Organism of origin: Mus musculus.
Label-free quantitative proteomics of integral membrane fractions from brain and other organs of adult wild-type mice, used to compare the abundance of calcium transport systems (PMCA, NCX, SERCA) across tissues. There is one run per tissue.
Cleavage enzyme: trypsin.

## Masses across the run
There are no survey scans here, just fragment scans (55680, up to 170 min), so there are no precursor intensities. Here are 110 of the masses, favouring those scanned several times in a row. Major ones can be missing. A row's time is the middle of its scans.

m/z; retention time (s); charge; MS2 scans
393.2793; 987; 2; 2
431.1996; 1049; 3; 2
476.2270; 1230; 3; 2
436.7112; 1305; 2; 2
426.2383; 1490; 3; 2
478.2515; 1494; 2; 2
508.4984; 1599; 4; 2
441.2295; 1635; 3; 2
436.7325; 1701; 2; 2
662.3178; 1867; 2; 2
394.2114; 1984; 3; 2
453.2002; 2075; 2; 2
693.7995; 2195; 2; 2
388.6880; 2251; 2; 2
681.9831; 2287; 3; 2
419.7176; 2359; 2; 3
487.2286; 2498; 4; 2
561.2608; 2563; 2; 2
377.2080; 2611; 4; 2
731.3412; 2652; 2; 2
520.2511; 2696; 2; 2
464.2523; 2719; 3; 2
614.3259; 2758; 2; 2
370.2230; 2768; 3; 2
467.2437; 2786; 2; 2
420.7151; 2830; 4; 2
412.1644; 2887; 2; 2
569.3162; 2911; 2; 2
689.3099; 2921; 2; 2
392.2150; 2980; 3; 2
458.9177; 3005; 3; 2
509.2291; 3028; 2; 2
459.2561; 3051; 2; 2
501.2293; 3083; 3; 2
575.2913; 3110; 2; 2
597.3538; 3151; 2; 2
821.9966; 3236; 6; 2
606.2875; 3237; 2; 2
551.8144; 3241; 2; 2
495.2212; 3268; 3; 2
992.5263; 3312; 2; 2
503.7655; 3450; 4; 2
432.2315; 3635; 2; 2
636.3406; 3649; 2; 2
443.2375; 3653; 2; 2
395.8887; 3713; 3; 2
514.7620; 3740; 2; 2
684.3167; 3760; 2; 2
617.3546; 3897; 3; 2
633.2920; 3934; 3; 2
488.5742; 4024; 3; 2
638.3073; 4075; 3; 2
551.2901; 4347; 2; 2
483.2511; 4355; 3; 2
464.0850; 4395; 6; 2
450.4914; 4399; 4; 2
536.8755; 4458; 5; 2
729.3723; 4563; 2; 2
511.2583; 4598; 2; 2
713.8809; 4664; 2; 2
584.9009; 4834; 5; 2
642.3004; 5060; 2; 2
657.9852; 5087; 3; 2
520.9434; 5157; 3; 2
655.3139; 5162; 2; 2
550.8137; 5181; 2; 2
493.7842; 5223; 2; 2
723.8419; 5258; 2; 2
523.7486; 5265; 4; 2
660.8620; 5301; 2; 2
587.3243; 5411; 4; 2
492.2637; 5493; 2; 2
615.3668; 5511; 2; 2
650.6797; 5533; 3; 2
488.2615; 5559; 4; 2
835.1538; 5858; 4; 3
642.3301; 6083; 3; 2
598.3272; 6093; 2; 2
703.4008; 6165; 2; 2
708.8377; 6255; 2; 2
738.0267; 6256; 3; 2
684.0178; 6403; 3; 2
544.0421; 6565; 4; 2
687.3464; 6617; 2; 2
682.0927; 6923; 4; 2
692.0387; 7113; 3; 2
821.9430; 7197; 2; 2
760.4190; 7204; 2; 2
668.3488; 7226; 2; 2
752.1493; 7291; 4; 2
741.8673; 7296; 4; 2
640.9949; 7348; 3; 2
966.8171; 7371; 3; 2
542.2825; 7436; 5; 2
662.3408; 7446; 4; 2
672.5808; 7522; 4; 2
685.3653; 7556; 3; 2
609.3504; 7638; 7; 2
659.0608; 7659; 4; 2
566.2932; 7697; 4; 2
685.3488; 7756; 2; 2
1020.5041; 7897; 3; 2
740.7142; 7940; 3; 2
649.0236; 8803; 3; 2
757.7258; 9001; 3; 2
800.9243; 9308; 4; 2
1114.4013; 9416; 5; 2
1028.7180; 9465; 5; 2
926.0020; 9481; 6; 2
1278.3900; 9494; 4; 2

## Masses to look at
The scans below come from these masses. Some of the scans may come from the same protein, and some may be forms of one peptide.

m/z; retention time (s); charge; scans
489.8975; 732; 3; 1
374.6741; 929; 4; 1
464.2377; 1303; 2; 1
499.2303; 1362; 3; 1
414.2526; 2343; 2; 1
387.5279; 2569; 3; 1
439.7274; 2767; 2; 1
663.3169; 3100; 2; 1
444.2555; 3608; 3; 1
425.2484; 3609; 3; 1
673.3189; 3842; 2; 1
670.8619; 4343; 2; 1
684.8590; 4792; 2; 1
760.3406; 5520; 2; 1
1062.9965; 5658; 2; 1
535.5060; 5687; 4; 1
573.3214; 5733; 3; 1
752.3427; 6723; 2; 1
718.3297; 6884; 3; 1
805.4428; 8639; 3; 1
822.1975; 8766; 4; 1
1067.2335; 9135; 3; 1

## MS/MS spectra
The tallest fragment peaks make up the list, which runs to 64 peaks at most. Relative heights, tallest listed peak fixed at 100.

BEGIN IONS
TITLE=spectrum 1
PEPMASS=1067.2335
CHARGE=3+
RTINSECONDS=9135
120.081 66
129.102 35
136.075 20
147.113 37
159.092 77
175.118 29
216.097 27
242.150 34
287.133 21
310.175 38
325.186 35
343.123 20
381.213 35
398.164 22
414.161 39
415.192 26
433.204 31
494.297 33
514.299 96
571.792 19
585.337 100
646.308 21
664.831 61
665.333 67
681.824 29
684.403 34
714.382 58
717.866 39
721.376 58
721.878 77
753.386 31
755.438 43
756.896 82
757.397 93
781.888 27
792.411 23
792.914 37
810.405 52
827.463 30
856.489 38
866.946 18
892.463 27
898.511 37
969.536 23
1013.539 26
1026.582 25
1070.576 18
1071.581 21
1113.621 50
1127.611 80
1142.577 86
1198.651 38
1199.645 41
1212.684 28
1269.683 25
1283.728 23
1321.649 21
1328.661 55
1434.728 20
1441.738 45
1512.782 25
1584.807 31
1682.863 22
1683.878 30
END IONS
Match: (ac)-GLSSNSAVRVEWIAAVTFAAGTAALGYLAYK (confidence 0.99)
From: CDGSH iron-sulfur domain-containing protein 1 (Cisd1, Q91WS0)
Peak annotations: 757.397 = b14++ iso1; 1142.577 = b11; 756.896 = b14++; 1127.611 = y11; 721.878 = b13++ iso1; 159.092 = immonium W; 665.333 = b12++ iso1; 120.081 = immonium F; 664.831 = b12++; 721.376 = b13++; 714.382 = y6; 1328.661 = b12; 1441.738 = b13; 1199.645 = y12 iso1; 1198.651 = y12; 310.175 = y2; 792.914 = b15++ iso1; 898.511 = y8; 147.113 = y1; 381.213 = y3; 129.102 = y1-H2O; 242.150 = int AAV; 494.297 = y4; 827.463 = y7; 1683.878 = b16 iso1; 892.463 = b17++; 1013.539 = b10; 1269.683 = y13; 1512.782 = b14; 969.536 = y9; 792.411 = b15++; 1682.863 = b16; 1071.581 = y10 iso1; 136.075 = immonium Y; 571.792 = b11++; 1070.576 = y10

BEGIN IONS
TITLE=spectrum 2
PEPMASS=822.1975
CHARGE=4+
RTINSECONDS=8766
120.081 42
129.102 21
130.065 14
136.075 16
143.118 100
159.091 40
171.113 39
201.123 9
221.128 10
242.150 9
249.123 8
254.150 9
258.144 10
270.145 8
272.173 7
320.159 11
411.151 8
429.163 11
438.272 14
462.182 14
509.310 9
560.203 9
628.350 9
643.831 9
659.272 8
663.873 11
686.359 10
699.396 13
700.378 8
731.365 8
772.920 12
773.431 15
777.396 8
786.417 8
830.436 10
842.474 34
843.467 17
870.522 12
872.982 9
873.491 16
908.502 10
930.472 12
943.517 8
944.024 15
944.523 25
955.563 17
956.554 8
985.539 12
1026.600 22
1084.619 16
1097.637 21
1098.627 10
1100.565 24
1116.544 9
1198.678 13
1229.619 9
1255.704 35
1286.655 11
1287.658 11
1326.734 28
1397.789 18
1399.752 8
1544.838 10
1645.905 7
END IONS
Match: GLSSNSAVRVEWIAAVTFAAGTAALGYLAYKK (confidence 0.99)
From: CDGSH iron-sulfur domain-containing protein 1 (Cisd1, Q91WS0)
Peak annotations: 143.118 = a2; 120.081 = immonium F; 159.091 = immonium W; 171.113 = b2; 1255.704 = y12; 842.474 = y7; 1326.734 = y13; 944.523 = y19++ iso1; 1100.565 = b11; 1026.600 = y9; 1097.637 = y10; 129.102 = y1-H2O; 1397.789 = y14; 955.563 = y8; 1084.619 = y21-H2O++; 873.491 = y17++ iso1; 136.075 = immonium Y; 944.024 = y19++; 438.272 = y3; 699.396 = y14++; 1198.678 = y11; 772.920 = y15++; 1287.658 = b12 iso1; 320.159 = int TFA; 1286.655 = b12; 663.873 = y13++; 908.502 = y18++; 258.144 = b3; 221.128 = int TF-CO; 1544.838 = y15; 628.350 = y12++; 242.150 = int AAV; 643.831 = b12++; 201.123 = int LS; 872.982 = y17++; 509.310 = y4; 249.123 = int TF; 700.378 = b13++; 1399.752 = b13; 1645.905 = y16

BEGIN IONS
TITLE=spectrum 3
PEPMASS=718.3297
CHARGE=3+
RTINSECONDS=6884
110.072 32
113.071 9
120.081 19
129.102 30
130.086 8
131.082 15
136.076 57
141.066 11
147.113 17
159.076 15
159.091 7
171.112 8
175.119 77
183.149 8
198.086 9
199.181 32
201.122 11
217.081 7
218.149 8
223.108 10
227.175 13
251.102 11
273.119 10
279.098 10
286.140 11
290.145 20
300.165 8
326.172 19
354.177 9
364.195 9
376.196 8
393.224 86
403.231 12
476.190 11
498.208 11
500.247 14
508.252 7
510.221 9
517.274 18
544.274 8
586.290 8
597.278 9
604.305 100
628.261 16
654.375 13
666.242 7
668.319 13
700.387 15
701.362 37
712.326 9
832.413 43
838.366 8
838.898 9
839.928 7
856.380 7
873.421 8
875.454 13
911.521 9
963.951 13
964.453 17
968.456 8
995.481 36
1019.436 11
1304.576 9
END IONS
Match: (fo)-VVHAFDMEDLGDKAVYC(cam)R (confidence 0.35)
From: CDGSH iron-sulfur domain-containing protein 1 (Cisd1, Q91WS0), if the peptide is right
Peak annotations: 175.119 = y1; 136.076 = immonium Y; 110.072 = immonium H; 120.081 = immonium F; 668.319 = y5; 286.140 = int DLG; 498.208 = y3; 597.278 = y4; 712.326 = parent-H2O+++; 364.195 = b3; 968.456 = y8

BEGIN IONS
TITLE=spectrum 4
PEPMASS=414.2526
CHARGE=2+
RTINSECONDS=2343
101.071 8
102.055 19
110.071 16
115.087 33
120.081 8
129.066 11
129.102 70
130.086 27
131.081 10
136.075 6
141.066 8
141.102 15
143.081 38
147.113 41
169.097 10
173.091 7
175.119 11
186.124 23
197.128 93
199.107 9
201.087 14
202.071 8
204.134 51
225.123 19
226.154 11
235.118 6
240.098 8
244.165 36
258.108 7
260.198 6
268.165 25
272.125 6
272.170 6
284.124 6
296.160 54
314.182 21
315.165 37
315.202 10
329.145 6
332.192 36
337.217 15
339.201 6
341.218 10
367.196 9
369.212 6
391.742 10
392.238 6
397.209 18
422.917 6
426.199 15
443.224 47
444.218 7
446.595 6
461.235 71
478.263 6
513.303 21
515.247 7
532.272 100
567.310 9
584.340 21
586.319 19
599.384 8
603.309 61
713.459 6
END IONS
Match: KLNVEPK (confidence 0.60)
From: Caprin-2 (Caprin2, Q05A80), if the peptide is right
Peak annotations: 129.102 = y1-H2O; 147.113 = y1; 244.165 = y2; 332.192 = b6-H2O++; 130.086 = y1-NH3; 584.340 = b5; 102.055 = immonium E; 586.319 = y5; 226.154 = y2-H2O; 567.310 = b5-NH3; 339.201 = b3-NH3

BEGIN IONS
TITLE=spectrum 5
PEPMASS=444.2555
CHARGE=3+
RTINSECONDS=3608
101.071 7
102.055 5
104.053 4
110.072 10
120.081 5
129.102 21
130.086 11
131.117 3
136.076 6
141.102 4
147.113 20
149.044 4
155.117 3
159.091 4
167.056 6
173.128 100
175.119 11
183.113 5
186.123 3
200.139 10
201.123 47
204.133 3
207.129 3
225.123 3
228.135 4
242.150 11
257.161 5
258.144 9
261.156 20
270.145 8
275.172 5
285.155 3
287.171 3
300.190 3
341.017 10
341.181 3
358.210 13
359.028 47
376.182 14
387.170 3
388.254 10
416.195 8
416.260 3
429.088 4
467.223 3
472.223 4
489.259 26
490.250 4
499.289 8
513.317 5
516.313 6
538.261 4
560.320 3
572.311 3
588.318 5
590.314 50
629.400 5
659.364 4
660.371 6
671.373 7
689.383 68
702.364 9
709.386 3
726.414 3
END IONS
Match: TK(cam)AMVNLQIQK (confidence 0.70)
From: CDGSH iron-sulfur domain-containing protein 1 (Cisd1, Q91WS0), if the peptide is right
Peak annotations: 129.102 = y1-H2O; 147.113 = y1; 358.210 = b3; 130.086 = y1-NH3; 388.254 = y3; 702.364 = b6; 258.144 = y2-NH3; 499.289 = y4-NH3; 270.145 = b2-NH3; 101.071 = immonium Q; 516.313 = y4; 257.161 = y2-H2O; 275.172 = y2; 629.400 = y5; 588.318 = b5; 472.223 = b4-NH3; 104.053 = immonium M; 287.171 = b2; 560.320 = a5; 341.181 = b3-NH3; 726.414 = y6-NH3

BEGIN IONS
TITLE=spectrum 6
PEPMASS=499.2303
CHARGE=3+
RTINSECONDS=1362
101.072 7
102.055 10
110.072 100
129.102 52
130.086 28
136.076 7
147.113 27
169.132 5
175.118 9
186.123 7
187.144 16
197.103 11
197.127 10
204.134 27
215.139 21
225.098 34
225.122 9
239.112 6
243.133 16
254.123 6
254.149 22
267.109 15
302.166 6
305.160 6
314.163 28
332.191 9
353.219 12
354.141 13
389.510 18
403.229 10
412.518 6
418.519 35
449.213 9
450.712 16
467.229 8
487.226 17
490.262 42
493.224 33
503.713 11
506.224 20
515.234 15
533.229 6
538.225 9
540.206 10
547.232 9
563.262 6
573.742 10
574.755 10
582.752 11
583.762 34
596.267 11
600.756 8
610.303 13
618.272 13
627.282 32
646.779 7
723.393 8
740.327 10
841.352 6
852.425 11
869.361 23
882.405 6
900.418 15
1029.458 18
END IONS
Match: (fo)-TISHESGEHSAQGK (confidence 0.65) or T(fo)ISHESGEHSAQGK (confidence 0.15) or TIS(fo)HESGEHSAQGK (confidence 0.05)
Too few site-determining ions to place the modification firmly.
From: Endomucin (Emcn, Q9R0H2)
Peak annotations (first sequence): 110.072 = immonium H; 129.102 = y1-H2O; 490.262 = y5; 418.519 = y12+++; 583.762 = y11++; 225.098 = int SH; 493.224 = parent-H2O+++; 627.282 = y12++; 314.163 = y6++; 130.086 = y1-NH3; 147.113 = y1; 204.134 = y2; 869.361 = b8; 215.139 = a2; 506.224 = y10-H2O++; 389.510 = y11+++; 1029.458 = y10; 243.133 = b2; 450.712 = y9++; 900.418 = y9; 267.109 = int HE; 515.234 = y10++; 610.303 = y6-NH3; 354.141 = int SHE; 618.272 = y12-H2O++; 582.752 = b11++; 503.713 = b9++; 197.103 = int SH-CO; 596.267 = b5; 574.755 = y11-H2O++; 573.742 = b11-H2O++; 102.055 = a1; 403.229 = y4; 740.327 = b7; 547.232 = b10++; 449.213 = b4-H2O; 538.225 = b10-H2O++; 225.122 = b2-H2O; 332.191 = y3; 467.229 = b4; 186.123 = y2-H2O; 646.779 = b12++; 101.072 = immonium Q; 239.112 = int HE-CO; 305.160 = y6-H2O++; 882.405 = y9-H2O; 302.166 = a3

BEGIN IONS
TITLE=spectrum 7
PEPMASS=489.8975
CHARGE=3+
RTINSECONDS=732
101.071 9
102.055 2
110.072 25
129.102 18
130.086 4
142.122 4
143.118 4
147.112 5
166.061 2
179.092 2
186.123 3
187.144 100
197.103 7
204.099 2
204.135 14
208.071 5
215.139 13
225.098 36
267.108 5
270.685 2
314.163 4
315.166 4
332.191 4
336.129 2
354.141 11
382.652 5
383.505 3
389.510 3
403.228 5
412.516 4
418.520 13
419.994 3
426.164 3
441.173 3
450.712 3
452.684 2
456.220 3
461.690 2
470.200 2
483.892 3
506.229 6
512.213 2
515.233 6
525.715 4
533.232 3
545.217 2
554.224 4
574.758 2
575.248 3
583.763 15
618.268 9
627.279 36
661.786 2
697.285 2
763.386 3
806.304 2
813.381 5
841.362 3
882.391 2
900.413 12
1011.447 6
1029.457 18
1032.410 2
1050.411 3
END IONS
Match: TISHESGEHSAQGK (confidence 0.99)
From: Endomucin (Emcn, Q9R0H2)
Peak annotations: 187.144 = a2; 225.098 = int SH; 627.279 = y12++; 110.072 = immonium H; 129.102 = y1-H2O; 1029.457 = y10; 583.763 = y11++; 204.135 = y2; 418.520 = y12+++; 215.139 = b2; 900.413 = y9; 354.141 = int SHE; 101.071 = immonium Q; 618.268 = y12-H2O++; 197.103 = int SH-CO; 515.233 = y10++; 506.229 = y10-H2O++; 1011.447 = y10-H2O; 813.381 = y8; 147.112 = y1; 403.228 = y4; 267.108 = int HE; 332.191 = y3; 315.166 = y3-NH3; 314.163 = y6++; 130.086 = y1-NH3; 450.712 = y9++; 841.362 = b8; 389.510 = y11+++; 533.232 = b10++; 186.123 = y2-H2O; 483.892 = parent-H2O+++; 441.173 = int SHES; 575.248 = y11-NH3++; 336.129 = int SHE-H2O; 102.055 = immonium E; 574.758 = y11-H2O++

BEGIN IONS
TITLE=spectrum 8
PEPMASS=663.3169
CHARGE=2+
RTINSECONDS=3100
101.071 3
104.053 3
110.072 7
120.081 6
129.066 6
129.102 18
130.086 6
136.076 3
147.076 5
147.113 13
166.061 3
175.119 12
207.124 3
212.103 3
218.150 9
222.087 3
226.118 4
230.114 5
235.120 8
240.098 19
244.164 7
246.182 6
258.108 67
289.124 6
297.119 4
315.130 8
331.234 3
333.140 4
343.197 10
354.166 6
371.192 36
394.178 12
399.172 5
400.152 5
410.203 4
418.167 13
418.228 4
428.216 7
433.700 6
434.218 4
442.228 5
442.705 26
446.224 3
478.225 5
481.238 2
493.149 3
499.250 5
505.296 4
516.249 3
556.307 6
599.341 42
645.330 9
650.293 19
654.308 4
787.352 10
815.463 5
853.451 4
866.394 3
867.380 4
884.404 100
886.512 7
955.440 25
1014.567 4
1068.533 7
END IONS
Match: (fo)-TQLAPHSEQMR (confidence 0.85) or T(fo)QLAPHSEQMR (confidence 0.05)
Too few site-determining ions to place the modification firmly.
From: Apolipoprotein A-I (Apoa1, Q00623)
Peak annotations (first sequence): 884.404 = y7; 258.108 = b2; 371.192 = b3; 442.705 = y7++; 955.440 = y8; 240.098 = b2-H2O; 650.293 = y5; 394.178 = y6++; 175.119 = y1; 343.197 = a3; 787.352 = y6; 235.120 = int PH; 1068.533 = y9; 110.072 = immonium H; 433.700 = y7-H2O++; 354.166 = b3-NH3; 478.225 = y8++; 230.114 = a2; 442.228 = b4; 867.380 = y7-NH3; 434.218 = y3; 654.308 = parent-H2O++; 104.053 = immonium M; 101.071 = immonium Q; 207.124 = int PH-CO; 866.394 = y7-H2O

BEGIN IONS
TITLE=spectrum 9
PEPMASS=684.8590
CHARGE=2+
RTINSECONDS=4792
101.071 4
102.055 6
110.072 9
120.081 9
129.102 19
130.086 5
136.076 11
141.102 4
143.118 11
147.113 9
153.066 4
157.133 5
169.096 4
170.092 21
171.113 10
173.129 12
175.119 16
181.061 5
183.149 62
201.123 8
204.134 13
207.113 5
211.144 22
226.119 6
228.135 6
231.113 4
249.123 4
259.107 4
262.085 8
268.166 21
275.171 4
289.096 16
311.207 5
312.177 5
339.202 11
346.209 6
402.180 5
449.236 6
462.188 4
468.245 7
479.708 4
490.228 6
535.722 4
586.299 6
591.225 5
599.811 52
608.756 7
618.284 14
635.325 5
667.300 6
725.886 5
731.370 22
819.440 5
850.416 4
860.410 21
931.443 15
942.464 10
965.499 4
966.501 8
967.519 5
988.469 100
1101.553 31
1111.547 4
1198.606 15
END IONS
Match: VAPLGAELQES(fo)AR (confidence 0.85)
From: Apolipoprotein A-I (Apoa1, Q00623)
Peak annotations: 988.469 = y9; 183.149 = int PL-CO; 599.811 = y11++; 1101.553 = y10; 211.144 = int PL; 731.370 = y6; 268.166 = b3; 860.410 = y7; 175.119 = y1; 1198.606 = y11; 931.443 = y8; 618.284 = y5; 339.202 = int APLG; 143.118 = a2; 171.113 = b2; 468.245 = int PLGAE; 490.228 = y4; 102.055 = immonium E; 635.325 = y12++; 169.096 = int AP; 101.071 = immonium Q; 141.102 = int AP-CO

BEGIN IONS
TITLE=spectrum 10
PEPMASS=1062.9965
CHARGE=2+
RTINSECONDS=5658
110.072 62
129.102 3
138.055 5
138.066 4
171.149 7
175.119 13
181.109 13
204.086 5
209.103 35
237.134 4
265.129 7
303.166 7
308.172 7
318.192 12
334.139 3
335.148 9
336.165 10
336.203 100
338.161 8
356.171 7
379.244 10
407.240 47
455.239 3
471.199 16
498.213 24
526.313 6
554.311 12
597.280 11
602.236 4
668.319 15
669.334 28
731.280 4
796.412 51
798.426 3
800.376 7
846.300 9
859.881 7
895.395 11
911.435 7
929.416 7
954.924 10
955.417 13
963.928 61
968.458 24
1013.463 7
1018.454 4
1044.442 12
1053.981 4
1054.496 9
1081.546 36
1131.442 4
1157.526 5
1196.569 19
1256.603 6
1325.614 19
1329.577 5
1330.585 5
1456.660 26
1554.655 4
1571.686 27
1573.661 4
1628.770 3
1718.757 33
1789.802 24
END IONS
Match: VVHAFDMEDLGDKAVYC(cam)R (confidence 0.99)
From: CDGSH iron-sulfur domain-containing protein 1 (Cisd1, Q91WS0)
Peak annotations: 336.203 = b3; 110.072 = immonium H; 963.928 = y16++; 796.412 = y6; 407.240 = b4; 1081.546 = y9; 209.103 = int HA; 1718.757 = y14; 669.334 = b6; 1571.686 = y13; 1456.660 = y12; 498.213 = y3; 1789.802 = y15; 968.458 = y8; 1325.614 = y11; 1196.569 = y10; 471.199 = int HAFD; 668.319 = y5; 955.417 = y16-NH3++; 181.109 = int HA-CO; 175.119 = y1; 318.192 = b3-H2O; 1044.442 = b9; 554.311 = b5; 895.395 = y15++; 597.280 = y4; 954.924 = y16-H2O++; 379.244 = a4; 335.148 = y2; 929.416 = b8; 859.881 = y14++; 911.435 = y7; 800.376 = b7; 171.149 = a2; 308.172 = int VHA; 356.171 = int HAF; 1013.463 = y17++; 526.313 = a5; 1157.526 = b10; 1330.585 = b12 iso1; 1329.577 = b12; 237.134 = int VH; 1554.655 = y13-NH3; 1053.981 = parent-H2O++; 455.239 = int VHAF; 334.139 = int AFD

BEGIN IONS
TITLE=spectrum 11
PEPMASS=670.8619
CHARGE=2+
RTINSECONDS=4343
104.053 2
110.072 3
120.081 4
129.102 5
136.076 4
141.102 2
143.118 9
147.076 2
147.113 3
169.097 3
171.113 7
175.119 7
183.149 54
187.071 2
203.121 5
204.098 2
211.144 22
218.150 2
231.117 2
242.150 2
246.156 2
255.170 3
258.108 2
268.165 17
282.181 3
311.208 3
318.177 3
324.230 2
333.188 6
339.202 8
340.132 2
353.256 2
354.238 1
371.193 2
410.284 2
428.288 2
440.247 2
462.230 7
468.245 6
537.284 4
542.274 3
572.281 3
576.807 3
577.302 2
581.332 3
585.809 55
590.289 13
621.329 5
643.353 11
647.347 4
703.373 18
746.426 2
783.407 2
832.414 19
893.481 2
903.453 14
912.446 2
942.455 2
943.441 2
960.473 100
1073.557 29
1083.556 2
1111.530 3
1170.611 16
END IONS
Relative to scan 9, the neutral mass is about 27.99 Da lighter. The peaks in common include that scan's b2, b3 and y1. Shifted by that mass: scan 9's y4 to 462.230, y5 to 590.289, y6 to 703.373, y7 to 832.414, y8 to 903.453.
Match: VAPLGAELQESAR (confidence 0.99)
From: Apolipoprotein A-I (Apoa1, Q00623)
Peak annotations: 960.473 = y9; 585.809 = y11++; 183.149 = int PL-CO; 1073.557 = y10; 211.144 = int PL; 832.414 = y7; 703.373 = y6; 268.165 = b3; 1170.611 = y11; 903.453 = y8; 590.289 = y5; 143.118 = a2; 339.202 = int APLG; 462.230 = y4; 175.119 = y1; 171.113 = b2; 333.188 = y3; 468.245 = int PLGAE; 621.329 = y12++; 537.284 = y10++; 169.097 = int AP; 572.281 = y5-H2O; 581.332 = int PLGAEL; 282.181 = int APL; 576.807 = y11-H2O++; 371.193 = int ELQ; 141.102 = int AP-CO; 942.455 = y9-H2O; 943.441 = y9-NH3; 258.108 = int QE; 577.302 = y11-NH3++; 246.156 = y2; 242.150 = int LQ

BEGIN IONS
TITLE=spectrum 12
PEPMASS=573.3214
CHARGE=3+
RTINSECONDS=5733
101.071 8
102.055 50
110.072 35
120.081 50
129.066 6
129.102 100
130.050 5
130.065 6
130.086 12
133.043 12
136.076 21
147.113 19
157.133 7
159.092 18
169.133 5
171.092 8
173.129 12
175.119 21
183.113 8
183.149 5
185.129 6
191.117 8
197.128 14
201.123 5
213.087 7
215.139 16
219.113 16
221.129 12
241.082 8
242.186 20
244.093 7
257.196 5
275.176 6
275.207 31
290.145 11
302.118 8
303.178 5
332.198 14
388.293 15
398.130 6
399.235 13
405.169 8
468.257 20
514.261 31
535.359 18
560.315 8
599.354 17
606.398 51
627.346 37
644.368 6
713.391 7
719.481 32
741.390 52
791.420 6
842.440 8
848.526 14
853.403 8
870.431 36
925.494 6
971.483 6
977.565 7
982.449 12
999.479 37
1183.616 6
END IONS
Match: no reliable match

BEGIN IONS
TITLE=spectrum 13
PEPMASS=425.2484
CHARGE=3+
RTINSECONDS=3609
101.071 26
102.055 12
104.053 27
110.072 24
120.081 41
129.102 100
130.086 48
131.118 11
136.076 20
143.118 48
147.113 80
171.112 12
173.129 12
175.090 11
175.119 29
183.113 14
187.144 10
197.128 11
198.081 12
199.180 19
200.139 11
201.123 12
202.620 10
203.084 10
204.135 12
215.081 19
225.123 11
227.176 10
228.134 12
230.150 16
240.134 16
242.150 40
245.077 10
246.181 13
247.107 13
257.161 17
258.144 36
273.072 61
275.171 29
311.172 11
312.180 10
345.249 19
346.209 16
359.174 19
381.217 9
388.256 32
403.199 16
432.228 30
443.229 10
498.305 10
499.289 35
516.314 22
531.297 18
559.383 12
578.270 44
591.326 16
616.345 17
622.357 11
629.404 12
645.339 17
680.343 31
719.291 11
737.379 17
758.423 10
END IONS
Match: TKAMVNLQIQK (confidence 0.99)
From: CDGSH iron-sulfur domain-containing protein 1 (Cisd1, Q91WS0)
Peak annotations: 129.102 = y1-H2O; 147.113 = y1; 130.086 = y1-NH3; 258.144 = y2-NH3; 499.289 = y4-NH3; 388.256 = y3; 432.228 = b4; 275.171 = y2; 104.053 = immonium M; 101.071 = immonium Q; 516.314 = y4; 531.297 = b5; 257.161 = y2-H2O; 645.339 = b6; 230.150 = b2; 629.404 = y5; 758.423 = b7; 498.305 = y4-H2O

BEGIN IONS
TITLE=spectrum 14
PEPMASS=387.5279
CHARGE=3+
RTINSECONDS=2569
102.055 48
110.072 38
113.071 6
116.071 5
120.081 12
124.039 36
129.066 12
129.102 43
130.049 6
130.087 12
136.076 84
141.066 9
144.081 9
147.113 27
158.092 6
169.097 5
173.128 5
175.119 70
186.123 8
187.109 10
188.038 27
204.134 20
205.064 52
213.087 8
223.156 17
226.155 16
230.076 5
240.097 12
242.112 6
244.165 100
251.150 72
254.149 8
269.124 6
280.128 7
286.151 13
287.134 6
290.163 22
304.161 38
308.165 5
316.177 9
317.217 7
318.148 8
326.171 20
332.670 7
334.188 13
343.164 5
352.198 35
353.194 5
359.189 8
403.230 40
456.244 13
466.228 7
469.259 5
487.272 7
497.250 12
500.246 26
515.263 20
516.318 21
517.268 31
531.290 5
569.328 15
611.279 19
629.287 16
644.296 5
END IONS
Match: HLTYENVER (confidence 0.99)
From: Ras-related protein Rab-11B (Rab11b, P46638) (or a close relative)
Peak annotations: 136.076 = immonium Y; 251.150 = b2; 175.119 = y1; 102.055 = immonium E; 403.230 = y3; 304.161 = y2; 110.072 = immonium H; 352.198 = b3; 517.268 = y4; 500.246 = y4-NH3; 515.263 = b4; 223.156 = a2; 629.287 = y5-NH3; 286.151 = y2-H2O; 334.188 = b3-H2O; 497.250 = b4-H2O; 158.092 = y1-NH3; 287.134 = y2-NH3

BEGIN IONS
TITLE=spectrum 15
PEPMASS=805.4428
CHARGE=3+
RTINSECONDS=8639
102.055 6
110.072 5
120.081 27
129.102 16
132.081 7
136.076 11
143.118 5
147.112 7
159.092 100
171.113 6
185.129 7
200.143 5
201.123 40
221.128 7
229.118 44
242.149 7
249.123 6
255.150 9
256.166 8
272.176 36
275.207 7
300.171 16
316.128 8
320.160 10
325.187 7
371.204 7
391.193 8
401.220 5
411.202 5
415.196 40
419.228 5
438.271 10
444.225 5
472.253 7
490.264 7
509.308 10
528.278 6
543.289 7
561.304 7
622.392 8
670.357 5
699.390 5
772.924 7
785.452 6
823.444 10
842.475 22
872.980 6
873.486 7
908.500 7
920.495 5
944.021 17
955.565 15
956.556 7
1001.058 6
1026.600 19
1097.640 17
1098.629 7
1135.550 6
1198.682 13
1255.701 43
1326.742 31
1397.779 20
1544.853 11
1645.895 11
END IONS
Relative to scan 2, this peptide measures about 871.45 Da lighter. Shared peaks include scan 2's y14, y14++, y15, y15++, y16, y17++, y18++ and y19++. Shifted by that mass: scan 2's b11 to 229.118 (b2 here), b12 to 415.196 (b3 here).
Match: VEWIAAVTFAAGTAALGYLAYKK (confidence 0.99)
From: CDGSH iron-sulfur domain-containing protein 1 (Cisd1, Q91WS0)
Peak annotations: 159.092 = immonium W; 229.118 = b2; 1255.701 = y12; 201.123 = a2; 415.196 = b3; 272.176 = int WI-CO; 1326.742 = y13; 120.081 = immonium F; 842.475 = y7; 1397.779 = y14; 1026.600 = y9; 944.021 = y19++; 1097.640 = y10; 129.102 = y1-H2O; 300.171 = int WI; 955.565 = y8; 1198.682 = y11; 1544.853 = y15; 136.076 = immonium Y; 1645.895 = y16; 438.271 = y3; 509.308 = y4; 823.444 = y16++; 320.160 = int TFA; 316.128 = int EW; 622.392 = y5; 256.166 = int IAA; 147.112 = y1; 185.129 = int IA; 242.149 = int AAV; 275.207 = y2; 873.486 = y17++ iso1; 371.204 = int WIA; 908.500 = y18++; 221.128 = int TF-CO; 772.924 = y15++; 249.123 = int TF; 785.452 = y6; 528.278 = b4; 102.055 = immonium E; 171.113 = int AV; 872.980 = y17++; 143.118 = int AV-CO; 699.390 = y14++; 419.228 = int AVTF; 670.357 = b6

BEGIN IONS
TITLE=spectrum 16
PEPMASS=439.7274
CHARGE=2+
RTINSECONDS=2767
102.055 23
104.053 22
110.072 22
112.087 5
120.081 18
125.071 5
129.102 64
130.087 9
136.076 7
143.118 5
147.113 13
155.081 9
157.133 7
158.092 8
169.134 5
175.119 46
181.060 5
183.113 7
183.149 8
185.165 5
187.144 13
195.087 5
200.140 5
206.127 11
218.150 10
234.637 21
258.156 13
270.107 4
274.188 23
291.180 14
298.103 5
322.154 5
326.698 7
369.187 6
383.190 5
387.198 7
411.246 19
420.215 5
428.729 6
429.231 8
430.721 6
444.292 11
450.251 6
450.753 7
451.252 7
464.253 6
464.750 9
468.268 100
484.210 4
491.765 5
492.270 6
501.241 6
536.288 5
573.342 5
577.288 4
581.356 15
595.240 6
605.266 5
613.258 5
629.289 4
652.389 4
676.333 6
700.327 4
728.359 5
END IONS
Match: (pyro)-QDALGHVR (confidence 0.99)
From: 1-acyl-sn-glycerol-3-phosphate acyltransferase epsilon (Agpat5, Q9D1E8)
Peak annotations: 468.268 = y4; 175.119 = y1; 274.188 = y2; 110.072 = immonium H; 234.637 = y4++; 411.246 = y3; 581.356 = y5; 291.180 = y5++; 158.092 = y1-NH3; 326.698 = y6++; 430.721 = parent-H2O++; 112.087 = immonium R-NH3; 195.087 = int GH; 298.103 = b3; 605.266 = b6; 270.107 = a3; 652.389 = y6

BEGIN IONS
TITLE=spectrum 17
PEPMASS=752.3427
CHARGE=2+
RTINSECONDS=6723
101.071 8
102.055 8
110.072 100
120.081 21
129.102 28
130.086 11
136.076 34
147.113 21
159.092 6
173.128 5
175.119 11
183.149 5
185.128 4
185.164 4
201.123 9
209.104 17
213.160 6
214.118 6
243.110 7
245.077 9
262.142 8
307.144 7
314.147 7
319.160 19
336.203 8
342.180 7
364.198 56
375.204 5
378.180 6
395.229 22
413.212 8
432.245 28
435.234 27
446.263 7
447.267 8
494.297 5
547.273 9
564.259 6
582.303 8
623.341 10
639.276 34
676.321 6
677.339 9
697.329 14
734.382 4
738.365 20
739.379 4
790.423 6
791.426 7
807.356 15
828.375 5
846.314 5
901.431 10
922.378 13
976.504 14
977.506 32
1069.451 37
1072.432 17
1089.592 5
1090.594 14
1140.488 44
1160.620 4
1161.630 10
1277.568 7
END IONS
Match: (fo)-VVHAFDMEDLGDK (confidence 0.90)
From: CDGSH iron-sulfur domain-containing protein 1 (Cisd1, Q91WS0)
Peak annotations: 110.072 = immonium H; 364.198 = b3; 1140.488 = y10; 1069.451 = y9; 639.276 = y11++; 432.245 = y4; 129.102 = y1-H2O; 435.234 = b4; 147.113 = y1; 120.081 = immonium F; 319.160 = y3; 209.104 = int HA; 1072.432 = b9; 807.356 = y7; 697.329 = b6; 922.378 = y8; 130.086 = y1-NH3; 245.077 = int ED; 547.273 = y5; 262.142 = y2; 336.203 = a3; 102.055 = immonium E; 582.303 = b5; 676.321 = y6; 828.375 = b7

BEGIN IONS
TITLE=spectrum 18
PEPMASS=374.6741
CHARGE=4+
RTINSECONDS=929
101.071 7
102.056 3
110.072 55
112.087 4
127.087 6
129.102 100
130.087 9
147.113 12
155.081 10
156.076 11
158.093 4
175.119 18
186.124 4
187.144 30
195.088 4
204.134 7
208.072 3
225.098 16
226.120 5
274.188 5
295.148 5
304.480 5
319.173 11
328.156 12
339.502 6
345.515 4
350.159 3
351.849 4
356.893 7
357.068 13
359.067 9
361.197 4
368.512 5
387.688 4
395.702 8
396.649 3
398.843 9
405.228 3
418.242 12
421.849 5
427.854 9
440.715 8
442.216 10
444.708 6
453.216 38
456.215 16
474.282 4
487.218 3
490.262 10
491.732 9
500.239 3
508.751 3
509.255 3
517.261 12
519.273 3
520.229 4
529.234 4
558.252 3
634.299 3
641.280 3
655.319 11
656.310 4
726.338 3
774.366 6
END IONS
Match: TISHESGEHS(fo)AQGK (confidence 0.40) or TISHES(fo)GEHSAQGK (confidence 0.20)
Too few site-determining ions to place the modification firmly.
From: Endomucin (Emcn, Q9R0H2), if the peptide is right
Peak annotations (first sequence): 129.102 = y1-H2O; 110.072 = immonium H; 187.144 = a2; 147.113 = y1; 328.156 = b6++; 655.319 = y6; 130.087 = y1-NH3; 427.854 = y12+++; 398.843 = y11+++; 101.071 = immonium Q; 204.134 = y2; 520.229 = y10-H2O++; 529.234 = y10++; 186.124 = y2-H2O; 102.056 = immonium E; 500.239 = y5-H2O; 641.280 = y12++

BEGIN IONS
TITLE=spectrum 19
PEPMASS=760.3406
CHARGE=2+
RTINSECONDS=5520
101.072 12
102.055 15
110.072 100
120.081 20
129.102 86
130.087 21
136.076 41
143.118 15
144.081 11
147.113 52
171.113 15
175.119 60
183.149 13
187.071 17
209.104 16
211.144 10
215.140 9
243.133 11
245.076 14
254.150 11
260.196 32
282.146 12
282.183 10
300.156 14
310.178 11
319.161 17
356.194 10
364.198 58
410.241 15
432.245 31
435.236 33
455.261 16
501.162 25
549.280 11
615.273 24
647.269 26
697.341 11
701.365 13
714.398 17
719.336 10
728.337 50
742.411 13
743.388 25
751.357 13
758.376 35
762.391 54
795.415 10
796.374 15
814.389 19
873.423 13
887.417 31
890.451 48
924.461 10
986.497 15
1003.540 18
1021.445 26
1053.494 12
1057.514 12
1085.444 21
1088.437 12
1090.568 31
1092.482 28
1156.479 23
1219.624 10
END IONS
Against scan 17, the neutral mass is about 16.00 Da heavier. Recurring here: scan 17's b3, b4, y1, y3 and y4. Moved by the same mass, divided by the ion's charge: that scan's b9 to 1088.437, y9 to 1085.444, y10 to 1156.479, y11++ to 647.269.
Match: (fo)-VVHAFDM(ox)EDLGDK (confidence 0.80)
From: CDGSH iron-sulfur domain-containing protein 1 (Cisd1, Q91WS0), if the peptide is right
Peak annotations: 110.072 = immonium H; 129.102 = y1-H2O; 364.198 = b3; 147.113 = y1; 728.337 = parent-CH4SO++; 435.236 = b4; 432.245 = y4; 1092.482 = y10-CH4SO; 1021.445 = y9-CH4SO; 647.269 = y11++; 615.273 = y11-CH4SO++; 1156.479 = y10; 130.087 = y1-NH3; 1085.444 = y9; 120.081 = immonium F; 319.161 = y3; 102.055 = immonium E; 1088.437 = b9

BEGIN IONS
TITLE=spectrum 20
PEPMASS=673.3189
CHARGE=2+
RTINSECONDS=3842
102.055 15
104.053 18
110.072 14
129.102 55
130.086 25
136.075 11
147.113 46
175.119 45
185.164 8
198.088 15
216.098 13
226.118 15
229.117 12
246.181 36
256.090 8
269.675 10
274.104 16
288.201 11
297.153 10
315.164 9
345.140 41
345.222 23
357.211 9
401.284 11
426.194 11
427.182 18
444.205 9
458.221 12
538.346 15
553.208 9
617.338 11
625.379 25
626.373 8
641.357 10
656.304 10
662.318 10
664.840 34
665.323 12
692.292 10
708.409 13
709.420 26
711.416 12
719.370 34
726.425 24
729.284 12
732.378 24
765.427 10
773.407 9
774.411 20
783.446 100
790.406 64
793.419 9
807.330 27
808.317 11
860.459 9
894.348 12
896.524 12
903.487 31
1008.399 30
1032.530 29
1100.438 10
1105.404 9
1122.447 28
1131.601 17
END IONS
Match: (pyro)-QEMNKDLEEVK (confidence 0.90)
From: Apolipoprotein A-I (Apoa1, Q00623)
Peak annotations: 129.102 = y1-H2O; 147.113 = y1; 246.181 = y2; 130.086 = y1-NH3; 732.378 = y6; 104.053 = immonium M; 102.055 = immonium E; 729.284 = b6; 860.459 = y7; 357.211 = y3-H2O

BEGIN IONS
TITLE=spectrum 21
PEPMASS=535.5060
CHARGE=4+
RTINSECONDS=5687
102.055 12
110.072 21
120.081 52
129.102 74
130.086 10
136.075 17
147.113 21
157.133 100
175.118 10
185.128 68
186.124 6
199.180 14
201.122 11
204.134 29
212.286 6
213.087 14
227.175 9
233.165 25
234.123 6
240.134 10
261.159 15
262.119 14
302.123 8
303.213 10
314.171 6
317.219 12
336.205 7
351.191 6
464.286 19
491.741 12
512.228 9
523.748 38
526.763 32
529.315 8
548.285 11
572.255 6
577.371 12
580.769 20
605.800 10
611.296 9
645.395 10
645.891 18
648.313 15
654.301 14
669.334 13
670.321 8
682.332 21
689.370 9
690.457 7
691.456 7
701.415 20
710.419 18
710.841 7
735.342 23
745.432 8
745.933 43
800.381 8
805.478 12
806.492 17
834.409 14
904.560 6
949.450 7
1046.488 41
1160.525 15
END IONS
Relative to scan 10, the neutral mass is about 14.02 Da heavier. The peaks in common include that scan's b3, b6, b7 and y1. Shifted by that mass: scan 10's y3 to 512.228, y4 to 611.296, y5 to 682.332.
Match: VVHAFDMEDLGDKAVYC(pam)R (confidence 0.75)
From: CDGSH iron-sulfur domain-containing protein 1 (Cisd1, Q91WS0), if the peptide is right
Peak annotations: 120.081 = immonium F; 110.072 = immonium H; 682.332 = y5; 136.075 = immonium Y; 669.334 = b6; 491.741 = y8++; 102.055 = immonium E; 548.285 = y9++; 175.118 = y1; 605.800 = y10++; 512.228 = y3; 611.296 = y4; 800.381 = b7; 670.321 = y11++; 336.205 = b3

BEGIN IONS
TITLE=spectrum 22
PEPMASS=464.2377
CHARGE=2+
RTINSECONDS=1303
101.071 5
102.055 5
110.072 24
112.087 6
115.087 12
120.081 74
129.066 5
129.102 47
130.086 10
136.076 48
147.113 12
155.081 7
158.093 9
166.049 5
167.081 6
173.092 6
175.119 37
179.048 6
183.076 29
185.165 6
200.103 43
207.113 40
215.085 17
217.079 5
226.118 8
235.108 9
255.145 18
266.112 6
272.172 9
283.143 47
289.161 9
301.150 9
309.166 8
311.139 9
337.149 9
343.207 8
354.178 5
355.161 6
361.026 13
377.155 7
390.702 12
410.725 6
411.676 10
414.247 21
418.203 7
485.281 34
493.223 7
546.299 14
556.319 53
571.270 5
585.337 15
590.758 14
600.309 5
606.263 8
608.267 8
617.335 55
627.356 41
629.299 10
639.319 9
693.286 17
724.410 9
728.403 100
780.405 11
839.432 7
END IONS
Match: FYAKENR (confidence 0.99)
From: CDGSH iron-sulfur domain-containing protein 1 (Cisd1, Q91WS0)
Peak annotations: 120.081 = immonium F; 617.335 = y5; 136.076 = immonium Y; 283.143 = a2; 175.119 = y1; 546.299 = y4; 390.702 = y6++; 780.405 = y6; 289.161 = y2; 158.093 = y1-NH3; 311.139 = b2; 418.203 = y3; 112.087 = immonium R-NH3; 600.309 = y5-NH3; 102.055 = immonium E; 354.178 = a3

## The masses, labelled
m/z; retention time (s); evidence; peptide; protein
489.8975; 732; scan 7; TISHESGEHSAQGK; Emcn
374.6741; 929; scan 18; TISHESGEHS(fo)AQGK (only a guess); Emcn, if the peptide is right
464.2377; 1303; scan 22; FYAKENR; Cisd1
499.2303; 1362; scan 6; (fo)-TISHESGEHSAQGK (site uncertain); Emcn
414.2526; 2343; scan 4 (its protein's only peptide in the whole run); KLNVEPK (uncertain); Caprin2, if the peptide is right (rests on one peptide)
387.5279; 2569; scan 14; HLTYENVER; Rab11b (or a close relative)
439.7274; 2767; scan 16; (pyro)-QDALGHVR; Agpat5
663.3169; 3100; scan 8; (fo)-TQLAPHSEQMR (site uncertain); Apoa1
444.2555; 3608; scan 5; TK(cam)AMVNLQIQK (uncertain); Cisd1, if the peptide is right
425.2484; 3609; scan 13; TKAMVNLQIQK; Cisd1
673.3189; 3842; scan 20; (pyro)-QEMNKDLEEVK; Apoa1
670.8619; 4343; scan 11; VAPLGAELQESAR; Apoa1
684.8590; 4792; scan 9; VAPLGAELQES(fo)AR; Apoa1
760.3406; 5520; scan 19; (fo)-VVHAFDM(ox)EDLGDK (uncertain); Cisd1, if the peptide is right
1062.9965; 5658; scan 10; VVHAFDMEDLGDKAVYC(cam)R; Cisd1
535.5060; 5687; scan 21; VVHAFDMEDLGDKAVYC(pam)R (uncertain); Cisd1, if the peptide is right
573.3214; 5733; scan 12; unknown; -
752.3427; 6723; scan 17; (fo)-VVHAFDMEDLGDK; Cisd1
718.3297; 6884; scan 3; (fo)-VVHAFDMEDLGDKAVYC(cam)R (only a guess); Cisd1, if the peptide is right
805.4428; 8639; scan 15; VEWIAAVTFAAGTAALGYLAYKK; Cisd1
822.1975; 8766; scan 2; GLSSNSAVRVEWIAAVTFAAGTAALGYLAYKK; Cisd1
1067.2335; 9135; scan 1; (ac)-GLSSNSAVRVEWIAAVTFAAGTAALGYLAYK; Cisd1

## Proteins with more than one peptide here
- Scans 1, 2, 10, 13, 15, 17 and 22: 7 peptides of CDGSH iron-sulfur domain-containing protein 1 (Cisd1, Q91WS0). These scans cover residues 2-51 and 56-73 of its 108 residues. Scans 3, 5, 19 and 21 may belong here too.
- Scans 8, 9, 11 and 20: 3 peptides of Apolipoprotein A-I (Apoa1, Q00623). These scans cover residues 107-117, 142-154 and 184-194 of its 264 residues.